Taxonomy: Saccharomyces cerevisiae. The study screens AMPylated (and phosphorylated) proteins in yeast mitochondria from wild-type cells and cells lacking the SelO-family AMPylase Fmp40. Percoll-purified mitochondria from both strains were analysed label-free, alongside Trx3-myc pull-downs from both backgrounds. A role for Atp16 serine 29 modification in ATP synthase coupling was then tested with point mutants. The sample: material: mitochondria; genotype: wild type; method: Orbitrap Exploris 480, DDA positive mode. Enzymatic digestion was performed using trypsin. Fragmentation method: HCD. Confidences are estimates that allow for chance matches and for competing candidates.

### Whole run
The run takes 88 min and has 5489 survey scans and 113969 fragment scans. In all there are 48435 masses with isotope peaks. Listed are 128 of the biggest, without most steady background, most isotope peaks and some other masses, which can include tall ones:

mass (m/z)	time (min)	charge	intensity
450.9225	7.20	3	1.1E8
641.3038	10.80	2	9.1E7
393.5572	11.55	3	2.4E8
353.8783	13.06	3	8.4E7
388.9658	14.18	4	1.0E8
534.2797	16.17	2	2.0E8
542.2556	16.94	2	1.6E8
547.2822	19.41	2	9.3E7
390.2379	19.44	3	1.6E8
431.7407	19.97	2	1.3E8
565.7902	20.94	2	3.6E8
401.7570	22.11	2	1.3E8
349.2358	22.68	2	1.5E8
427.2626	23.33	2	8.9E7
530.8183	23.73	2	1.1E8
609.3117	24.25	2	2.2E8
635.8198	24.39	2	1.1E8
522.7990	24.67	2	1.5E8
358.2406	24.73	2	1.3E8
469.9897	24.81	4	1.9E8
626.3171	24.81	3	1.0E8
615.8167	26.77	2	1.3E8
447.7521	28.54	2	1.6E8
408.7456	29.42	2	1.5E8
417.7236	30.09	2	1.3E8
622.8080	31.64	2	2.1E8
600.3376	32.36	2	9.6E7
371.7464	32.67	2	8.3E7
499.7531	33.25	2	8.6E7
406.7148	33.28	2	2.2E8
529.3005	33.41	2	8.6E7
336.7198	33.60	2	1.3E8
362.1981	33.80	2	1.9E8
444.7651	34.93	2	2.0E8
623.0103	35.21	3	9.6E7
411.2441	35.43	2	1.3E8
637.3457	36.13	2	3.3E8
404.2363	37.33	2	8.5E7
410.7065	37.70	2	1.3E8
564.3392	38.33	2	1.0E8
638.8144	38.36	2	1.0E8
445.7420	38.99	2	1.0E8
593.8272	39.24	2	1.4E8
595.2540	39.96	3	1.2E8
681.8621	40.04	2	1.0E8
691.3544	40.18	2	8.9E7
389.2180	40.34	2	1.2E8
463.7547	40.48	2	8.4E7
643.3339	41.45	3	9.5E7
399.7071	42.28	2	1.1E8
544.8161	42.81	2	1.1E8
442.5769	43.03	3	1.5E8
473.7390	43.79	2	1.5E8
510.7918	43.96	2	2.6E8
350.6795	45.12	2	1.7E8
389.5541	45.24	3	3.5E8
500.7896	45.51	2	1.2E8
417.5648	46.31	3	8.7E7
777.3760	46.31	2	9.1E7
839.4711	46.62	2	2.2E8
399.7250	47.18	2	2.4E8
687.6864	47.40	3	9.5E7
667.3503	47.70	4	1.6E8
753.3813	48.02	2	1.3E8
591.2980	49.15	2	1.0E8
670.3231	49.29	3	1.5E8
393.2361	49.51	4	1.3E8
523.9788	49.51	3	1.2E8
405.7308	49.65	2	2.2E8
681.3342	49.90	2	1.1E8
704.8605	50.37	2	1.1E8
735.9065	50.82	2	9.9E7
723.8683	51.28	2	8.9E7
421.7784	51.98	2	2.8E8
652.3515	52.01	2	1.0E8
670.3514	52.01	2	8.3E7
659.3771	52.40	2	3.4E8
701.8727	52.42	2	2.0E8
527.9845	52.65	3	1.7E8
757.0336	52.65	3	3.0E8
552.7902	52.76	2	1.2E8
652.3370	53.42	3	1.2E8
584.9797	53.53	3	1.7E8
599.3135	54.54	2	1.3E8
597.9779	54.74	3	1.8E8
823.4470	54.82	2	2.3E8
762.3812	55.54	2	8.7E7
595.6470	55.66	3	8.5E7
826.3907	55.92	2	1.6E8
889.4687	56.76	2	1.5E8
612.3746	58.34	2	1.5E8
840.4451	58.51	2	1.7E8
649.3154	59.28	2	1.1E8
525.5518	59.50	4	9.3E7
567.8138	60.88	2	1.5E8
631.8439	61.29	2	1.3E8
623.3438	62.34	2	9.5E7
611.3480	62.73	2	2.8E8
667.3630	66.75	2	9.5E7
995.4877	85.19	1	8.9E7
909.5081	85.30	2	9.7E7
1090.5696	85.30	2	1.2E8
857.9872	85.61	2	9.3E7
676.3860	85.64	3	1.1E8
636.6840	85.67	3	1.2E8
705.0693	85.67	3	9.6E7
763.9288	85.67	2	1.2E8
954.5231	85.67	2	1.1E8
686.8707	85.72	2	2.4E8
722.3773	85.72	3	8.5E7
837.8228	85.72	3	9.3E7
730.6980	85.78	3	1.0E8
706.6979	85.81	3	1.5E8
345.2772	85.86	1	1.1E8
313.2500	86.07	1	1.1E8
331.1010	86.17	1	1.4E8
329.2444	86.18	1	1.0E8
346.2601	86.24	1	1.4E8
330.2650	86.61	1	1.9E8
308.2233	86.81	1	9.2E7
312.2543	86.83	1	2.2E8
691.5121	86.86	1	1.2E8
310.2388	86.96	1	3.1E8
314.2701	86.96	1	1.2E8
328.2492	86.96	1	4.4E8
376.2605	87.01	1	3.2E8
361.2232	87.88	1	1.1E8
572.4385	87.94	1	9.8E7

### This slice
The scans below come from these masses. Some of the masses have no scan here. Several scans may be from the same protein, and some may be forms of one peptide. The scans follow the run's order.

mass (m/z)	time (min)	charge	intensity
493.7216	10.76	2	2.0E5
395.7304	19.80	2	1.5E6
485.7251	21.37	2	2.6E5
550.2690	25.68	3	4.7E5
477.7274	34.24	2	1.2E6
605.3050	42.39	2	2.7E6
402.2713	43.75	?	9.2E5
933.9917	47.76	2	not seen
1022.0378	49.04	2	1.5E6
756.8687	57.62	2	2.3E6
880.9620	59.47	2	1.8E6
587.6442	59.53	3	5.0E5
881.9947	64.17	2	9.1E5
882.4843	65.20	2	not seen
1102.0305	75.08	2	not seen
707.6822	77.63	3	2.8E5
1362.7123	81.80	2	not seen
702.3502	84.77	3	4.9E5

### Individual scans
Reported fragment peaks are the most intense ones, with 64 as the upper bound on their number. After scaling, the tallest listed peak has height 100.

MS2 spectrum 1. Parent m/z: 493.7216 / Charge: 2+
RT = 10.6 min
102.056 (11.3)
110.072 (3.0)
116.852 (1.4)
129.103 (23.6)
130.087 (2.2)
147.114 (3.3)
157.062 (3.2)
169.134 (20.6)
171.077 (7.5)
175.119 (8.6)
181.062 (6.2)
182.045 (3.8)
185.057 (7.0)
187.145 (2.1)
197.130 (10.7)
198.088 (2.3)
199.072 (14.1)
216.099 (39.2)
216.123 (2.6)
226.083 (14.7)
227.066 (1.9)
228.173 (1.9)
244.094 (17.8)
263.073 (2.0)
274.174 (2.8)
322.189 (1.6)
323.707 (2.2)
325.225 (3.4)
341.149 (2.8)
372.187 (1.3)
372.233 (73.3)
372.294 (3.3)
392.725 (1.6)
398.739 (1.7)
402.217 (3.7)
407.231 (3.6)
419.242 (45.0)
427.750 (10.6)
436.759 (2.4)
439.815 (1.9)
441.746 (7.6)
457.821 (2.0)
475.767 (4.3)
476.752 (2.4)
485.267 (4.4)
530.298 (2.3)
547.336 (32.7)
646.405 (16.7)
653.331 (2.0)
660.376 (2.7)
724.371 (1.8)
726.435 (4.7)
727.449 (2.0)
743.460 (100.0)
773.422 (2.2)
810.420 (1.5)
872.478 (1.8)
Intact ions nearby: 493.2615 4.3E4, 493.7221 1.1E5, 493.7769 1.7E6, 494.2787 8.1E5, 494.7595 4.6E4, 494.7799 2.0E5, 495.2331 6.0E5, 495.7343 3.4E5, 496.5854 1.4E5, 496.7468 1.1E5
Fragment ions:
ion	m/z
y1-H2O	129.103
y1-NH3	130.087
y1	147.114
b2-CH4SO	199.072
b2	263.073
y3	407.231
y5	653.331
y6-CH4SO	660.376
y6	724.371
Proposed sequence: DM[Oxidation]AVM[Oxidation]PYK, probability 90%
Protein: Iron-sulfur cluster biogenesis chaperone, mitochondrial (SSQ1, Q05931)
Apparently also in the isolation window: NEPVKPFR (2+), giving y1 175.119, b2 244.094, y2 322.189, b3 341.149, y3 419.242, y4 547.336, y5 646.405, y6 743.460

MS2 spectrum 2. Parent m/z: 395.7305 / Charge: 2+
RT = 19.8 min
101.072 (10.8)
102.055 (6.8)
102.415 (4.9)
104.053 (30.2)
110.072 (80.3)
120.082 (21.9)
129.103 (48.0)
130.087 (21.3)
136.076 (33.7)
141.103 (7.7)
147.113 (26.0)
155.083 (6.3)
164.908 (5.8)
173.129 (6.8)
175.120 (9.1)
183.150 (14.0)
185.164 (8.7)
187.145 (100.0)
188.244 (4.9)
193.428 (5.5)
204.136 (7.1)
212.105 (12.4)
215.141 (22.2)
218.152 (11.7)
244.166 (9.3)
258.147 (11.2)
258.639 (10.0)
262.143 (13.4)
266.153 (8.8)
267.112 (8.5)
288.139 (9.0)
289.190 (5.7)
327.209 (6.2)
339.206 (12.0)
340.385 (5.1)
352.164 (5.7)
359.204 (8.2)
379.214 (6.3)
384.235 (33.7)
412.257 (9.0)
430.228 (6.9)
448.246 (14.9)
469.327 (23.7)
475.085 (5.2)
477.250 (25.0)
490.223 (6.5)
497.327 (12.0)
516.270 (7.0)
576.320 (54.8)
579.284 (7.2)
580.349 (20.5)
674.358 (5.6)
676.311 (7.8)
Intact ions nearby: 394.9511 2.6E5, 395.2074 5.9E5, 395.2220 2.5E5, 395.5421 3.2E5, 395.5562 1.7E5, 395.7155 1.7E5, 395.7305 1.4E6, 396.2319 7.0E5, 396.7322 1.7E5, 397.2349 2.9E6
Fragment ions:
ion	m/z
imm M	104.053
y1-H2O	129.103
y1-NH3	130.087
y1	147.113
a2	187.145
b2	215.141
y2	218.152
internal-VGM	288.139
y3	289.190
y5	477.250
y6	576.320
Proposed sequence: TLVGMAAK, probability 99%
Protein: Iron-sulfur cluster biogenesis chaperone, mitochondrial (SSQ1, Q05931)

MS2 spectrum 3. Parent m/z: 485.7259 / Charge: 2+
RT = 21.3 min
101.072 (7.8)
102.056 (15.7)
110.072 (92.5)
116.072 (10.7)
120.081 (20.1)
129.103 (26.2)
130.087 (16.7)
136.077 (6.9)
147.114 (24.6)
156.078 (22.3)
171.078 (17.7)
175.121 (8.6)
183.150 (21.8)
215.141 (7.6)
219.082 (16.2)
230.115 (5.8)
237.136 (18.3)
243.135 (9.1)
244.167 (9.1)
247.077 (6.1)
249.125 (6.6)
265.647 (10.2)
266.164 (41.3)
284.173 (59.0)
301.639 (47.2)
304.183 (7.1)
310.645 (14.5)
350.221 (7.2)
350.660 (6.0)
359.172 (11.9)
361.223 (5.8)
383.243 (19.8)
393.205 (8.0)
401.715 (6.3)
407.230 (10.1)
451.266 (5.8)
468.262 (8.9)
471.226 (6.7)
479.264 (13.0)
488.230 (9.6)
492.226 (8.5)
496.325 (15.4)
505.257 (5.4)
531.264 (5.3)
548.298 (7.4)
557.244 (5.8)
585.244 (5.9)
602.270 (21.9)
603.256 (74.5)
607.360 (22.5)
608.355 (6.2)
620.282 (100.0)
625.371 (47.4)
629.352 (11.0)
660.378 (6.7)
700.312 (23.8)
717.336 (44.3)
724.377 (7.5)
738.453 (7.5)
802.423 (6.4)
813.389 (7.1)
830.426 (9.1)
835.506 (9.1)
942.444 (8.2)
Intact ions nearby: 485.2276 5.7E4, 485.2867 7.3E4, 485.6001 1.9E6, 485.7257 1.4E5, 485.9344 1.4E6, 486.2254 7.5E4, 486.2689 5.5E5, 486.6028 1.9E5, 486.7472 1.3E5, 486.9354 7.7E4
Against scan 1, the neutral mass is about 15.99 Da lighter. The peaks in common include scan 1's y1, y3 and y6. Moved by the same mass: that scan's b2 to 247.077.
Fragment ions:
ion	m/z
y1-H2O	129.103
y1-NH3	130.087
imm Y	136.077
y1	147.114
a2	219.082
b2	247.077
y3	407.230
y6	724.377
Proposed sequence: DMAVM[Oxidation]PYK, probability 85%
Protein: Iron-sulfur cluster biogenesis chaperone, mitochondrial (SSQ1, Q05931)

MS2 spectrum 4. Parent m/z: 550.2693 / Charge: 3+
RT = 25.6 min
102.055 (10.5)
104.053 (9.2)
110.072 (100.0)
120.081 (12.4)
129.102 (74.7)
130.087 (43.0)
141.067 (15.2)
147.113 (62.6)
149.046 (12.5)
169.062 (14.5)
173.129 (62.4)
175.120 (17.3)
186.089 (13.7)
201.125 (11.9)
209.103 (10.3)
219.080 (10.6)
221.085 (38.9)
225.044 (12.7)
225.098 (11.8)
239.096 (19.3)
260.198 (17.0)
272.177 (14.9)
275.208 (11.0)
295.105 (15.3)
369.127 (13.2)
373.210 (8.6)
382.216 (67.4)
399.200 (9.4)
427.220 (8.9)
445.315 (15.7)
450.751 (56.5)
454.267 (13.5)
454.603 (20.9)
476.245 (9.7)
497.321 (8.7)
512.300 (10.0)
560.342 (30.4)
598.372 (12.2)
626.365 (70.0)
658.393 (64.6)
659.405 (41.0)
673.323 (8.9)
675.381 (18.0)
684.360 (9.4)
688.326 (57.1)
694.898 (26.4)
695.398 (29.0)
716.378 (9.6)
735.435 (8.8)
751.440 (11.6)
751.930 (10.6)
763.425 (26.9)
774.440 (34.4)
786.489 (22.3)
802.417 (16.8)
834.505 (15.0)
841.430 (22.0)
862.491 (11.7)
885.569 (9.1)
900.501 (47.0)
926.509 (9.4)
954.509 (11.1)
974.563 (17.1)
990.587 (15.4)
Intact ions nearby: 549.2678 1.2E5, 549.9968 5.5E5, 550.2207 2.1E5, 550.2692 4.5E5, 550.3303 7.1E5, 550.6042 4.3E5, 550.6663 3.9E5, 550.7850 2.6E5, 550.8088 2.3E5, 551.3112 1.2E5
Fragment ions:
ion	m/z
imm E	102.055
imm M	104.053
y1-H2O	129.102
y1-NH3	130.087
y1	147.113
b2-NH3	169.062
b2	186.089
y2	275.208
y4	445.315
y5	560.342
y6	659.405
y7	774.440
y9	974.563
Proposed sequence: ANENDMSIDVN[Deamidated]GIKK, probability 99%
Protein: Iron-sulfur cluster biogenesis chaperone, mitochondrial (SSQ1, Q05931)

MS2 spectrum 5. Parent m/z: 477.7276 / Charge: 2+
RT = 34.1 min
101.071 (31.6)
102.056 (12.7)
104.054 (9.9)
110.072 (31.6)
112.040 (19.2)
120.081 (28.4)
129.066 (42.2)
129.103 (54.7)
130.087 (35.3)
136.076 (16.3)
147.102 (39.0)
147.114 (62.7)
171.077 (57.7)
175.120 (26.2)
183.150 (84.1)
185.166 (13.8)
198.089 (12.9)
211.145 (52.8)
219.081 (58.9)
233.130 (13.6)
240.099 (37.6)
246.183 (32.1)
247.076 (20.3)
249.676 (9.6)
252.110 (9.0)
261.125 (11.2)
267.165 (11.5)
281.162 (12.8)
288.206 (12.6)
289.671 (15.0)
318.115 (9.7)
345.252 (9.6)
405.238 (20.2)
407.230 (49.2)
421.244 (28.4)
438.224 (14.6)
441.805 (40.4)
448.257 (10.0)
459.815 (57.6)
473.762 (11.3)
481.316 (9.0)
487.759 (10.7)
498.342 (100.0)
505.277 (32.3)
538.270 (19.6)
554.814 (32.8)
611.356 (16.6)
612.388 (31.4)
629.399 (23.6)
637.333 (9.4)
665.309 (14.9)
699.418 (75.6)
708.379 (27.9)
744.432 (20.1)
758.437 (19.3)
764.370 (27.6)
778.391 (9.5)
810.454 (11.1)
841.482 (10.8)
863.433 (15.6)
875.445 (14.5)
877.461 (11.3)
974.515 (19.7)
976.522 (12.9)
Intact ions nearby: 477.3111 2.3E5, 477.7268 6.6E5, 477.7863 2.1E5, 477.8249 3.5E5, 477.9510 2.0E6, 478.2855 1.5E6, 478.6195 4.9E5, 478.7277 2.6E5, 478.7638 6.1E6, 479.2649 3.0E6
Compared with scan 3, this peptide measures about 16.00 Da lighter. The peaks in common include that scan's b2, y1 and y3. Shifted by that mass: that scan's y6 to 708.379.
Fragment ions:
ion	m/z
imm M	104.054
y1-H2O	129.103
y1-NH3	130.087
imm Y	136.076
y1	147.114
a2	219.081
b2	247.076
y4-NH3(2+)	261.125
b3	318.115
y3	407.230
y4	538.270
y5	637.333
y6	708.379
Proposed sequence: DMAVMPYK, probability 99%
Protein: Iron-sulfur cluster biogenesis chaperone, mitochondrial (SSQ1, Q05931)

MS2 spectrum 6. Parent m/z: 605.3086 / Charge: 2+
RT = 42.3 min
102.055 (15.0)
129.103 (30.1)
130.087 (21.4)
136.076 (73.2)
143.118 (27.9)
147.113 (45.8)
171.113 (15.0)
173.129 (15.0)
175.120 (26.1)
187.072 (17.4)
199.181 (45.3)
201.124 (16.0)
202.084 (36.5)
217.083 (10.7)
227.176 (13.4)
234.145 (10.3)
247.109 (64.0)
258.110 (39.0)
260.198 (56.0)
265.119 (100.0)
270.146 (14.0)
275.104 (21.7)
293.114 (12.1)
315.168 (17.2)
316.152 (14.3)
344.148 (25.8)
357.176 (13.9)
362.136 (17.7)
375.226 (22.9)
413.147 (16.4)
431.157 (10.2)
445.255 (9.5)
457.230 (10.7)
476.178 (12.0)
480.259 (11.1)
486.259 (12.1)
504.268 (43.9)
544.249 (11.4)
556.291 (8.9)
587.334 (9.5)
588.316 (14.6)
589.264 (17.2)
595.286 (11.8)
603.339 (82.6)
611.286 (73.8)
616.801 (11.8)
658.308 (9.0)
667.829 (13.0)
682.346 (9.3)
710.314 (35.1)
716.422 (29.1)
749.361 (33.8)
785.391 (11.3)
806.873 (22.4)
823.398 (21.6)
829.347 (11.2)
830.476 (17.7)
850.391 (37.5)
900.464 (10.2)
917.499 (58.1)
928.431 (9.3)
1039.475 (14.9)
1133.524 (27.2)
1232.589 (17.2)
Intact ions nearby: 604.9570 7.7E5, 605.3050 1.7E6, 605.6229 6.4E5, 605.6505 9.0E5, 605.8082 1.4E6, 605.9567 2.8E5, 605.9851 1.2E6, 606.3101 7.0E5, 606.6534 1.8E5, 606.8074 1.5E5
Fragment ions:
ion	m/z
a1	102.055
y1-H2O	129.103
y1-NH3	130.087
imm Y	136.076
y1	147.113
internal-SN	202.084
y2	260.198
a2	265.119
b2-H2O	275.104
b2	293.114
internal-SNI	315.168
internal-VED	344.148
b3-H2O	362.136
y3	375.226
internal-IVED	457.230
b4-H2O	476.178
y4-H2O	486.259
y4	504.268
b5-H2O	589.264
y5	603.339
y6	716.422
y8-NH3	900.464
y8	917.499
Proposed sequence: EYSNIVEDIK, probability 99%
Protein: Iron-sulfur cluster biogenesis chaperone, mitochondrial (SSQ1, Q05931)

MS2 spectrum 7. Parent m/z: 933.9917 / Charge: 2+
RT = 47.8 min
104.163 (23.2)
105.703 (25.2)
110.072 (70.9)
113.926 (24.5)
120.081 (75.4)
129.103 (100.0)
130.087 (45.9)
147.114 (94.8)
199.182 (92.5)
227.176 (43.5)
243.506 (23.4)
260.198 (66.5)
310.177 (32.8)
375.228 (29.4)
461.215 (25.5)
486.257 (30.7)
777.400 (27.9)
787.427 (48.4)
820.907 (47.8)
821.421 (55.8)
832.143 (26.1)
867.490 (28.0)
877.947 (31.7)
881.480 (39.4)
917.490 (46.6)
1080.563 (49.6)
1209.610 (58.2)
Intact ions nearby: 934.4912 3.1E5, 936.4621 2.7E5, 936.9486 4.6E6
Compared with scan 6, the neutral mass is about 657.37 Da heavier. Shared peaks include that scan's y1, y2, y3 and y8.
Fragment ions:
ion	m/z
y1-H2O	129.103
y1-NH3	130.087
y1	147.114
a2	199.182
b2	227.176
y2	260.198
y3	375.228
y4-H2O	486.257
y13(2+)	777.400
b7	787.427
y14(2+)	820.907
y8	917.490
y9	1080.563
y10	1209.610
Proposed sequence: LISSEKEYSNIVEDIK, probability 99%
Protein: Iron-sulfur cluster biogenesis chaperone, mitochondrial (SSQ1, Q05931)

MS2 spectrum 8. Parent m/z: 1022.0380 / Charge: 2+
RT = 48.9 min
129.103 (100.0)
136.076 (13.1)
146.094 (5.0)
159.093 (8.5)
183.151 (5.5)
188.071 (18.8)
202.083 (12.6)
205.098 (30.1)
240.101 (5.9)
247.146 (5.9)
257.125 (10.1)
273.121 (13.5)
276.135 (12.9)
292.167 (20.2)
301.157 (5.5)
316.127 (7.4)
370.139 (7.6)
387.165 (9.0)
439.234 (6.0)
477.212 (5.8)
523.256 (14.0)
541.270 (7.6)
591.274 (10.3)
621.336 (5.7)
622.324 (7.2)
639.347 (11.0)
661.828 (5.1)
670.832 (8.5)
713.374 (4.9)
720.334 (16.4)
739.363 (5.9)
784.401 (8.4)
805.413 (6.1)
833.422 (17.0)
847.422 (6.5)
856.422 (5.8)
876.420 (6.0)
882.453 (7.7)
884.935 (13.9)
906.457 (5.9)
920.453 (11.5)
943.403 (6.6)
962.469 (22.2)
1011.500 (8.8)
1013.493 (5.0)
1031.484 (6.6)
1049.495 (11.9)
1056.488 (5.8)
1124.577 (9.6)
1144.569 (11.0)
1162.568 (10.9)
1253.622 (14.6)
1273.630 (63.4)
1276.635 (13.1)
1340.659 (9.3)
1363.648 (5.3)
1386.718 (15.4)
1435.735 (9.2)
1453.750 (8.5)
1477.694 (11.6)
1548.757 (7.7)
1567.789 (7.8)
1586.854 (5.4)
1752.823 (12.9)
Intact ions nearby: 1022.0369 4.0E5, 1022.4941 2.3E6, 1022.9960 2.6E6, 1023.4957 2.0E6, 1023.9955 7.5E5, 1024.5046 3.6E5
Fragment ions:
ion	m/z
y1-H2O	129.103
b2-NH3	240.101
b2	257.125
b4-H2O	439.234
y10-NH3(2+)	523.256
b5-NH3	541.270
b6-H2O	639.347
y12	1273.630
y13	1386.718
y15	1586.854
Proposed sequence: QQSITVIPNSGLSEEEIAK, probability 60%
Protein: Iron-sulfur cluster biogenesis chaperone, mitochondrial (SSQ1, Q05931), if the peptide is right

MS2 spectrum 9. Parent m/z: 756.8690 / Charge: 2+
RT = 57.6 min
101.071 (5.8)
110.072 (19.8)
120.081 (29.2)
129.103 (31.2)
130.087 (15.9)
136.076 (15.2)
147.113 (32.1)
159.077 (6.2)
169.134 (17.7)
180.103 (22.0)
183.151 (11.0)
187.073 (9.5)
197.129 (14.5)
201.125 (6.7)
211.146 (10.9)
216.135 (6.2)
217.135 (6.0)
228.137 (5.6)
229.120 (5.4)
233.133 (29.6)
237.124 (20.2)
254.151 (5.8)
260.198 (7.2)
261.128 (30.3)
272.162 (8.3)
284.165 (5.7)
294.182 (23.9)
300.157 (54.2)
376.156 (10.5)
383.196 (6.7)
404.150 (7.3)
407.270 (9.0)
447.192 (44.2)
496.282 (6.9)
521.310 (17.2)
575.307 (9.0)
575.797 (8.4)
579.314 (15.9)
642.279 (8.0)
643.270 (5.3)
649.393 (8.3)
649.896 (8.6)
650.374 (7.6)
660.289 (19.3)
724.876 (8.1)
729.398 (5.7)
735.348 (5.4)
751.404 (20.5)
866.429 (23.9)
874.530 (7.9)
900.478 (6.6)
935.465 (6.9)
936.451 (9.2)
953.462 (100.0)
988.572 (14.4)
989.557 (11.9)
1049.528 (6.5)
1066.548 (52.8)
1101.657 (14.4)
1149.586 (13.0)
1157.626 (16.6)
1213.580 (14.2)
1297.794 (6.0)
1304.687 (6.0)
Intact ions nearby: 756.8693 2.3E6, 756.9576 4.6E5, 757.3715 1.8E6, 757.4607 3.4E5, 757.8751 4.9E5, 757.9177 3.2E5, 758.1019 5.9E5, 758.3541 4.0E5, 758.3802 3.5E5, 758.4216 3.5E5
Fragment ions:
ion	m/z
imm F	120.081
y1-H2O	129.103
y1-NH3	130.087
y1	147.113
a2	159.077
b2	187.073
internal-IS	201.125
internal-NL	228.137
internal-DI	229.120
internal-IM[Oxidation]-CO	233.133
internal-IM[Oxidation]	261.128
a3	272.162
y2	294.182
b3	300.157
internal-DIM[Oxidation]	376.156
b4-CH4SO	383.196
y3	407.270
b4	447.192
b5-CH4SO	496.282
y4	521.310
y6	751.404
y7	866.429
y8	953.462
y9-NH3	1049.528
y9	1066.548
y10-CH4SO	1149.586
y10	1213.580
Proposed sequence: ADIM[Oxidation]ISDTENLFK, probability 99%
Protein: Iron-sulfur cluster biogenesis chaperone, mitochondrial (SSQ1, Q05931)

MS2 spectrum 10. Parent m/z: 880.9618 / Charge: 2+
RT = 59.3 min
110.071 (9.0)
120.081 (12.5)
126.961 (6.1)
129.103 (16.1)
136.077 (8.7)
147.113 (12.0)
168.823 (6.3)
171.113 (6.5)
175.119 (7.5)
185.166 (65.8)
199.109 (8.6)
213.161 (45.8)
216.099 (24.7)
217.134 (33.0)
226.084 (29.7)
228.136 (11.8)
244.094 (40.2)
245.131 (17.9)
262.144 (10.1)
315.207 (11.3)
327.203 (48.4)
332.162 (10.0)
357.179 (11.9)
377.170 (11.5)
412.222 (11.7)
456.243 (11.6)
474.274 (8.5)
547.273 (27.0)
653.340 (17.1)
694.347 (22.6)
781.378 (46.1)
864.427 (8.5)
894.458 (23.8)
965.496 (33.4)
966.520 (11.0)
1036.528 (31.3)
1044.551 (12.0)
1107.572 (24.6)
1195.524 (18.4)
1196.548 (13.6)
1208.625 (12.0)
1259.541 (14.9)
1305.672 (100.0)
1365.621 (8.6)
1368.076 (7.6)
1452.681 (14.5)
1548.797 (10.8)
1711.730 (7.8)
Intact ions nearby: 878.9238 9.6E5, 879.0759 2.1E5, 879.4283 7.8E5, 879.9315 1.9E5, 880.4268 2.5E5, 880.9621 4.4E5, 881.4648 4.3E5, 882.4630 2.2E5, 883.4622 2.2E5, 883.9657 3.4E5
Fragment ions:
ion	m/z
imm F	120.081
y1-H2O	129.103
y1	147.113
internal-GI	171.113
a2	185.166
internal-PT	199.109
b2	213.161
internal-NE-CO	216.099
internal-NE-H2O	226.084
internal-IN	228.136
internal-NE	244.094
y2	262.144
b3	327.203
internal-INE	357.179
y3	377.170
internal-PTAAA	412.222
b4	456.243
y5	547.273
y13(2+)	653.340
y6	694.347
y7	781.378
y8	894.458
y9	965.496
y10	1036.528
y11	1107.572
y12	1208.625
y13	1305.672
Proposed sequence: VINEPTAAALSFGIDDK, probability 99%
Protein: Iron-sulfur cluster biogenesis chaperone, mitochondrial (SSQ1, Q05931)

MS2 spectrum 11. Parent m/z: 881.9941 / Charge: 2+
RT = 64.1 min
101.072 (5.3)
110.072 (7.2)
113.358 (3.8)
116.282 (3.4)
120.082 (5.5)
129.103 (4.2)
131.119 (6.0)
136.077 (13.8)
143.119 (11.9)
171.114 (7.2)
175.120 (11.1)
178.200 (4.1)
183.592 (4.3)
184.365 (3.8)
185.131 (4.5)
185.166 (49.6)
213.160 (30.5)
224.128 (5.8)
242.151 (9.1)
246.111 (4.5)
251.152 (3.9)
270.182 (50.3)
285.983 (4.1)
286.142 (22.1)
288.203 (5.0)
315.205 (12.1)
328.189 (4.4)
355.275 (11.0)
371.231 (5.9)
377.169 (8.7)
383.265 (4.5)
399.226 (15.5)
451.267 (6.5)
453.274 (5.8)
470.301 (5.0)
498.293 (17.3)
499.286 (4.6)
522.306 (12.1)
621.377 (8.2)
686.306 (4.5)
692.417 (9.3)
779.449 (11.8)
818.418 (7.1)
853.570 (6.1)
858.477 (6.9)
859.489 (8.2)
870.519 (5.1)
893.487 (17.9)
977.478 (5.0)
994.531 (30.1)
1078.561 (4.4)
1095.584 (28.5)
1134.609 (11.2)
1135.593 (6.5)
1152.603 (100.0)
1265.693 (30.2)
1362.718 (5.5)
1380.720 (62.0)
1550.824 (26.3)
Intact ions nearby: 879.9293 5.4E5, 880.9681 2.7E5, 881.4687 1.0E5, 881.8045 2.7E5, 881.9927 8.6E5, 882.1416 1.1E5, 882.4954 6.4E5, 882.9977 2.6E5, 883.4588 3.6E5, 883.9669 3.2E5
Fragment ions:
ion	m/z
imm Y	136.077
internal-IG-CO	143.119
internal-IG	171.114
y1	175.120
a2	185.166
b2	213.160
internal-AVA	242.151
b3	270.182
internal-GID	286.142
y2	288.203
a4	355.275
b4	383.265
internal-IGID	399.226
y3	451.267
a5	470.301
b5	498.293
y4	522.306
y5	621.377
y6	692.417
y7	779.449
y8	893.487
y9	994.531
y10-NH3	1078.561
y10	1095.584
y11-H2O	1134.609
y11-NH3	1135.593
y11	1152.603
y12	1265.693
y13-H2O	1362.718
y13	1380.720
y15	1550.824
Proposed sequence: VIGIDLGTTNSAVAYIR, probability 99%
Protein: Iron-sulfur cluster biogenesis chaperone, mitochondrial (SSQ1, Q05931)

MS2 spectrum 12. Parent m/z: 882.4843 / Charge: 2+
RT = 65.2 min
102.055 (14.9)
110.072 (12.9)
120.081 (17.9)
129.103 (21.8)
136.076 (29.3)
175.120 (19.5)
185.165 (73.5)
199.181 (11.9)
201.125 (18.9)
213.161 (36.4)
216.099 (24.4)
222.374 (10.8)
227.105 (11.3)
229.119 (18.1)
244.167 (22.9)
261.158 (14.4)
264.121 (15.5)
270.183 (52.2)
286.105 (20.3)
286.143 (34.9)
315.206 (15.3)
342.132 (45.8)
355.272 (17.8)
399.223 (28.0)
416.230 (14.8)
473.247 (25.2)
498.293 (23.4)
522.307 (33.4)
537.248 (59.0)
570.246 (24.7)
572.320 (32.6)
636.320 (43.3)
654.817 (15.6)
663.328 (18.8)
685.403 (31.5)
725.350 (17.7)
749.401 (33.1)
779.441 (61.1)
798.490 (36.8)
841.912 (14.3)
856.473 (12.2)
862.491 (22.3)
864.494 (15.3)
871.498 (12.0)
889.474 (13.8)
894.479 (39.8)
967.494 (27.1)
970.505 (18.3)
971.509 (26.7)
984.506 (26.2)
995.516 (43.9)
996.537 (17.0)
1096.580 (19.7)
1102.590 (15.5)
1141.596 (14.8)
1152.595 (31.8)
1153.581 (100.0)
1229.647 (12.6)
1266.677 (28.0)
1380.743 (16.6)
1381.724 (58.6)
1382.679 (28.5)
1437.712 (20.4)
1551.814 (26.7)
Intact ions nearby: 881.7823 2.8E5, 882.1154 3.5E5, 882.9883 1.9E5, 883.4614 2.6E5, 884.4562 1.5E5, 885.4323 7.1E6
Relative to scan 11, this peptide measures about 0.98 Da heavier. Shared peaks include that scan's b2, b3, b5, y1, y4 and y7. Moved by the same mass: that scan's y8 to 894.479, y9 to 995.516, y10 to 1096.580, y11 to 1153.581, y12 to 1266.677.
Fragment ions:
ion	m/z
imm Y	136.076
y1	175.120
a2	185.165
b2	213.161
b3	270.183
internal-GID	286.143
internal-IGID	399.223
b5	498.293
y4	522.307
y7	779.441
y8	894.479
b10-H2O	967.494
y9	995.516
y10	1096.580
y11	1153.581
y12	1266.677
y13	1381.724
y15	1551.814
Proposed sequence: VIGIDLGTTN[Deamidated]SAVAYIR, probability 99%
Protein: Iron-sulfur cluster biogenesis chaperone, mitochondrial (SSQ1, Q05931)

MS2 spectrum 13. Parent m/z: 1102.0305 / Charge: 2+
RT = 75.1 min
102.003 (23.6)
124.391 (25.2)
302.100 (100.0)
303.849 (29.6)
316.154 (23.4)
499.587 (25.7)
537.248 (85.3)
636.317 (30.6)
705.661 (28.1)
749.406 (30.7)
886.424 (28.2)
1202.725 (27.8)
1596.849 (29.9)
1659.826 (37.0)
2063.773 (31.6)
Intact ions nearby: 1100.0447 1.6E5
Fragment ions:
ion	m/z
b3	302.100
y5	537.248
y6	636.317
y7	749.406
y16-NH3(2+)	886.424
y15	1659.826
Proposed sequence: DADIEPEDIDEVILVGGM[Oxidation]TR, probability 90%
Protein: Iron-sulfur cluster biogenesis chaperone, mitochondrial (SSQ1, Q05931)

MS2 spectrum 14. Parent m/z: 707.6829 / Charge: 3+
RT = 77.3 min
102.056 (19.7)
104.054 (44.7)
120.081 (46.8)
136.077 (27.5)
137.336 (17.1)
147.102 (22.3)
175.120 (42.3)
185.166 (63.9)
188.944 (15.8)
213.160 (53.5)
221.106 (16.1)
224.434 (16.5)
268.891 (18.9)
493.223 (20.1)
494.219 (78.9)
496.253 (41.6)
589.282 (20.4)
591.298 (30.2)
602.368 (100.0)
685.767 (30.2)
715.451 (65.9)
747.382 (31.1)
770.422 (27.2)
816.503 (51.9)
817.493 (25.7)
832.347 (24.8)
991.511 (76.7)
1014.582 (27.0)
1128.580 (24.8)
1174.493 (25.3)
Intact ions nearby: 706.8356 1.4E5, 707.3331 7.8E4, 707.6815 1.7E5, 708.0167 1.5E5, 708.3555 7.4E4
Fragment ions:
ion	m/z
imm E	102.056
imm M	104.054
y1	175.120
y5	602.368
y6	715.451
y7	816.503
b7	832.347
b10	1174.493
Proposed sequence: VPM[Oxidation]TEEELDNMTLSLINR, probability 85%
Protein: Iron-sulfur cluster biogenesis chaperone, mitochondrial (SSQ1, Q05931)

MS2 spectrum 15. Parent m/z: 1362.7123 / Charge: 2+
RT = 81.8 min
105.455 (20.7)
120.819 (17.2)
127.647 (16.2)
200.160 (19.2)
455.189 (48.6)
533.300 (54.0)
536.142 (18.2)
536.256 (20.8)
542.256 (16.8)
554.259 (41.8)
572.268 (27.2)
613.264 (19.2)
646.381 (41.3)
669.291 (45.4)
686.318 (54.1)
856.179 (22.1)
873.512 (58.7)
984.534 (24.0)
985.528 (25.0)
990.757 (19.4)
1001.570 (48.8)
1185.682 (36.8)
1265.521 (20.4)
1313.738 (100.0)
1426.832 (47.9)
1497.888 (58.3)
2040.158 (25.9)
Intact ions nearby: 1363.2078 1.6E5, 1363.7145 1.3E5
Fragment ions:
ion	m/z
b5-H2O	455.189
y5	533.300
b6-H2O	554.259
b6	572.268
y6	646.381
b7-NH3	669.291
b7	686.318
y9	873.512
y10-NH3	984.534
y10	1001.570
y12	1185.682
y14	1313.738
y15	1426.832
y16	1497.888
Proposed sequence: SPNSSVNPDETVALGAAIQGGILSGEIK, probability 90%
Protein: Iron-sulfur cluster biogenesis chaperone, mitochondrial (SSQ1, Q05931)

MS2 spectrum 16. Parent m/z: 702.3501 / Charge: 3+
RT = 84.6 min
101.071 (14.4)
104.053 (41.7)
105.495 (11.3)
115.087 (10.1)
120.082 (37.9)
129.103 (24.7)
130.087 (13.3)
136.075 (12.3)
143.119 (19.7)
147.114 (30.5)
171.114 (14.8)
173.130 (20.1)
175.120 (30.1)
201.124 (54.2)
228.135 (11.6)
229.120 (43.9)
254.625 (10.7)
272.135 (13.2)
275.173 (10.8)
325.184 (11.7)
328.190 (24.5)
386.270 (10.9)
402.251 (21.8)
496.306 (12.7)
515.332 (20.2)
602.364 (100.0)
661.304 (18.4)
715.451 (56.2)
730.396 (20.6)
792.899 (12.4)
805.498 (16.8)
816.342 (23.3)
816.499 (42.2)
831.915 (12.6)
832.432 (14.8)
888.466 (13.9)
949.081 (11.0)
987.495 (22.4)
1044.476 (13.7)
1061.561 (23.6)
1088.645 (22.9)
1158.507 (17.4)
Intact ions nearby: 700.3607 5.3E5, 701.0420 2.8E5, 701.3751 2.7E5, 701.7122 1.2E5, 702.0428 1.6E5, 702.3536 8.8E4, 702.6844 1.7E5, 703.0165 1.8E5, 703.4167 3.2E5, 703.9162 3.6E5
Relative to scan 14, this peptide measures about 16.00 Da lighter. Recurring here: that scan's y1, y5, y6 and y7. Moved by the same mass: scan 14's b7 to 816.342, b10 to 1158.507.
Fragment ions:
ion	m/z
imm M	104.053
internal-LS-CO	173.130
y1	175.120
internal-LS	201.124
internal-IN	228.135
internal-LD	229.120
y2-NH3	272.135
y3	402.251
y4	515.332
y5	602.364
y6	715.451
b7	816.342
y7	816.499
b10	1158.507
Proposed sequence: VPMTEEELDNMTLSLINR, probability 99%
Protein: Iron-sulfur cluster biogenesis chaperone, mitochondrial (SSQ1, Q05931)

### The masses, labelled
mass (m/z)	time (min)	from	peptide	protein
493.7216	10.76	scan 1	DM[Oxidation]AVM[Oxidation]PYK	SSQ1
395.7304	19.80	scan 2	TLVGMAAK	SSQ1
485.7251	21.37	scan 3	DMAVM[Oxidation]PYK	SSQ1
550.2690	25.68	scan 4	ANENDMSIDVN[Deamidated]GIKK	SSQ1
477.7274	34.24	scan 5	DMAVMPYK	SSQ1
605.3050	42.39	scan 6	EYSNIVEDIK	SSQ1
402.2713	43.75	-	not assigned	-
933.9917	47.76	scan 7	LISSEKEYSNIVEDIK	SSQ1
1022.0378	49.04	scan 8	QQSITVIPNSGLSEEEIAK (uncertain)	SSQ1, if the peptide is right
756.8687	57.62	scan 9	ADIM[Oxidation]ISDTENLFK	SSQ1
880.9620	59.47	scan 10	VINEPTAAALSFGIDDK	SSQ1
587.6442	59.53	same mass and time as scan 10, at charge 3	VINEPTAAALSFGIDDK	SSQ1
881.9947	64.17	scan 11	VIGIDLGTTNSAVAYIR	SSQ1
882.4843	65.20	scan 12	VIGIDLGTTN[Deamidated]SAVAYIR	SSQ1
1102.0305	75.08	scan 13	DADIEPEDIDEVILVGGM[Oxidation]TR	SSQ1
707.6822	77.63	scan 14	VPM[Oxidation]TEEELDNMTLSLINR	SSQ1
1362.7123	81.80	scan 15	SPNSSVNPDETVALGAAIQGGILSGEIK	SSQ1
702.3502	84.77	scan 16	VPMTEEELDNMTLSLINR	SSQ1

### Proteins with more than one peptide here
- Scans 1, 2, 3, 4, 5, 6, 7, 9, 10, 11, 12, 13, 14, 15 and 16: 11 peptides of Iron-sulfur cluster biogenesis chaperone, mitochondrial (SSQ1, Q05931). These scans cover residues 30-46, 86-93, 123-130, 208-224, 334-351, 362-381, 396-423, 575-587, 592-607 and 618-632 of its 657 residues. Scan 8 may belong here too.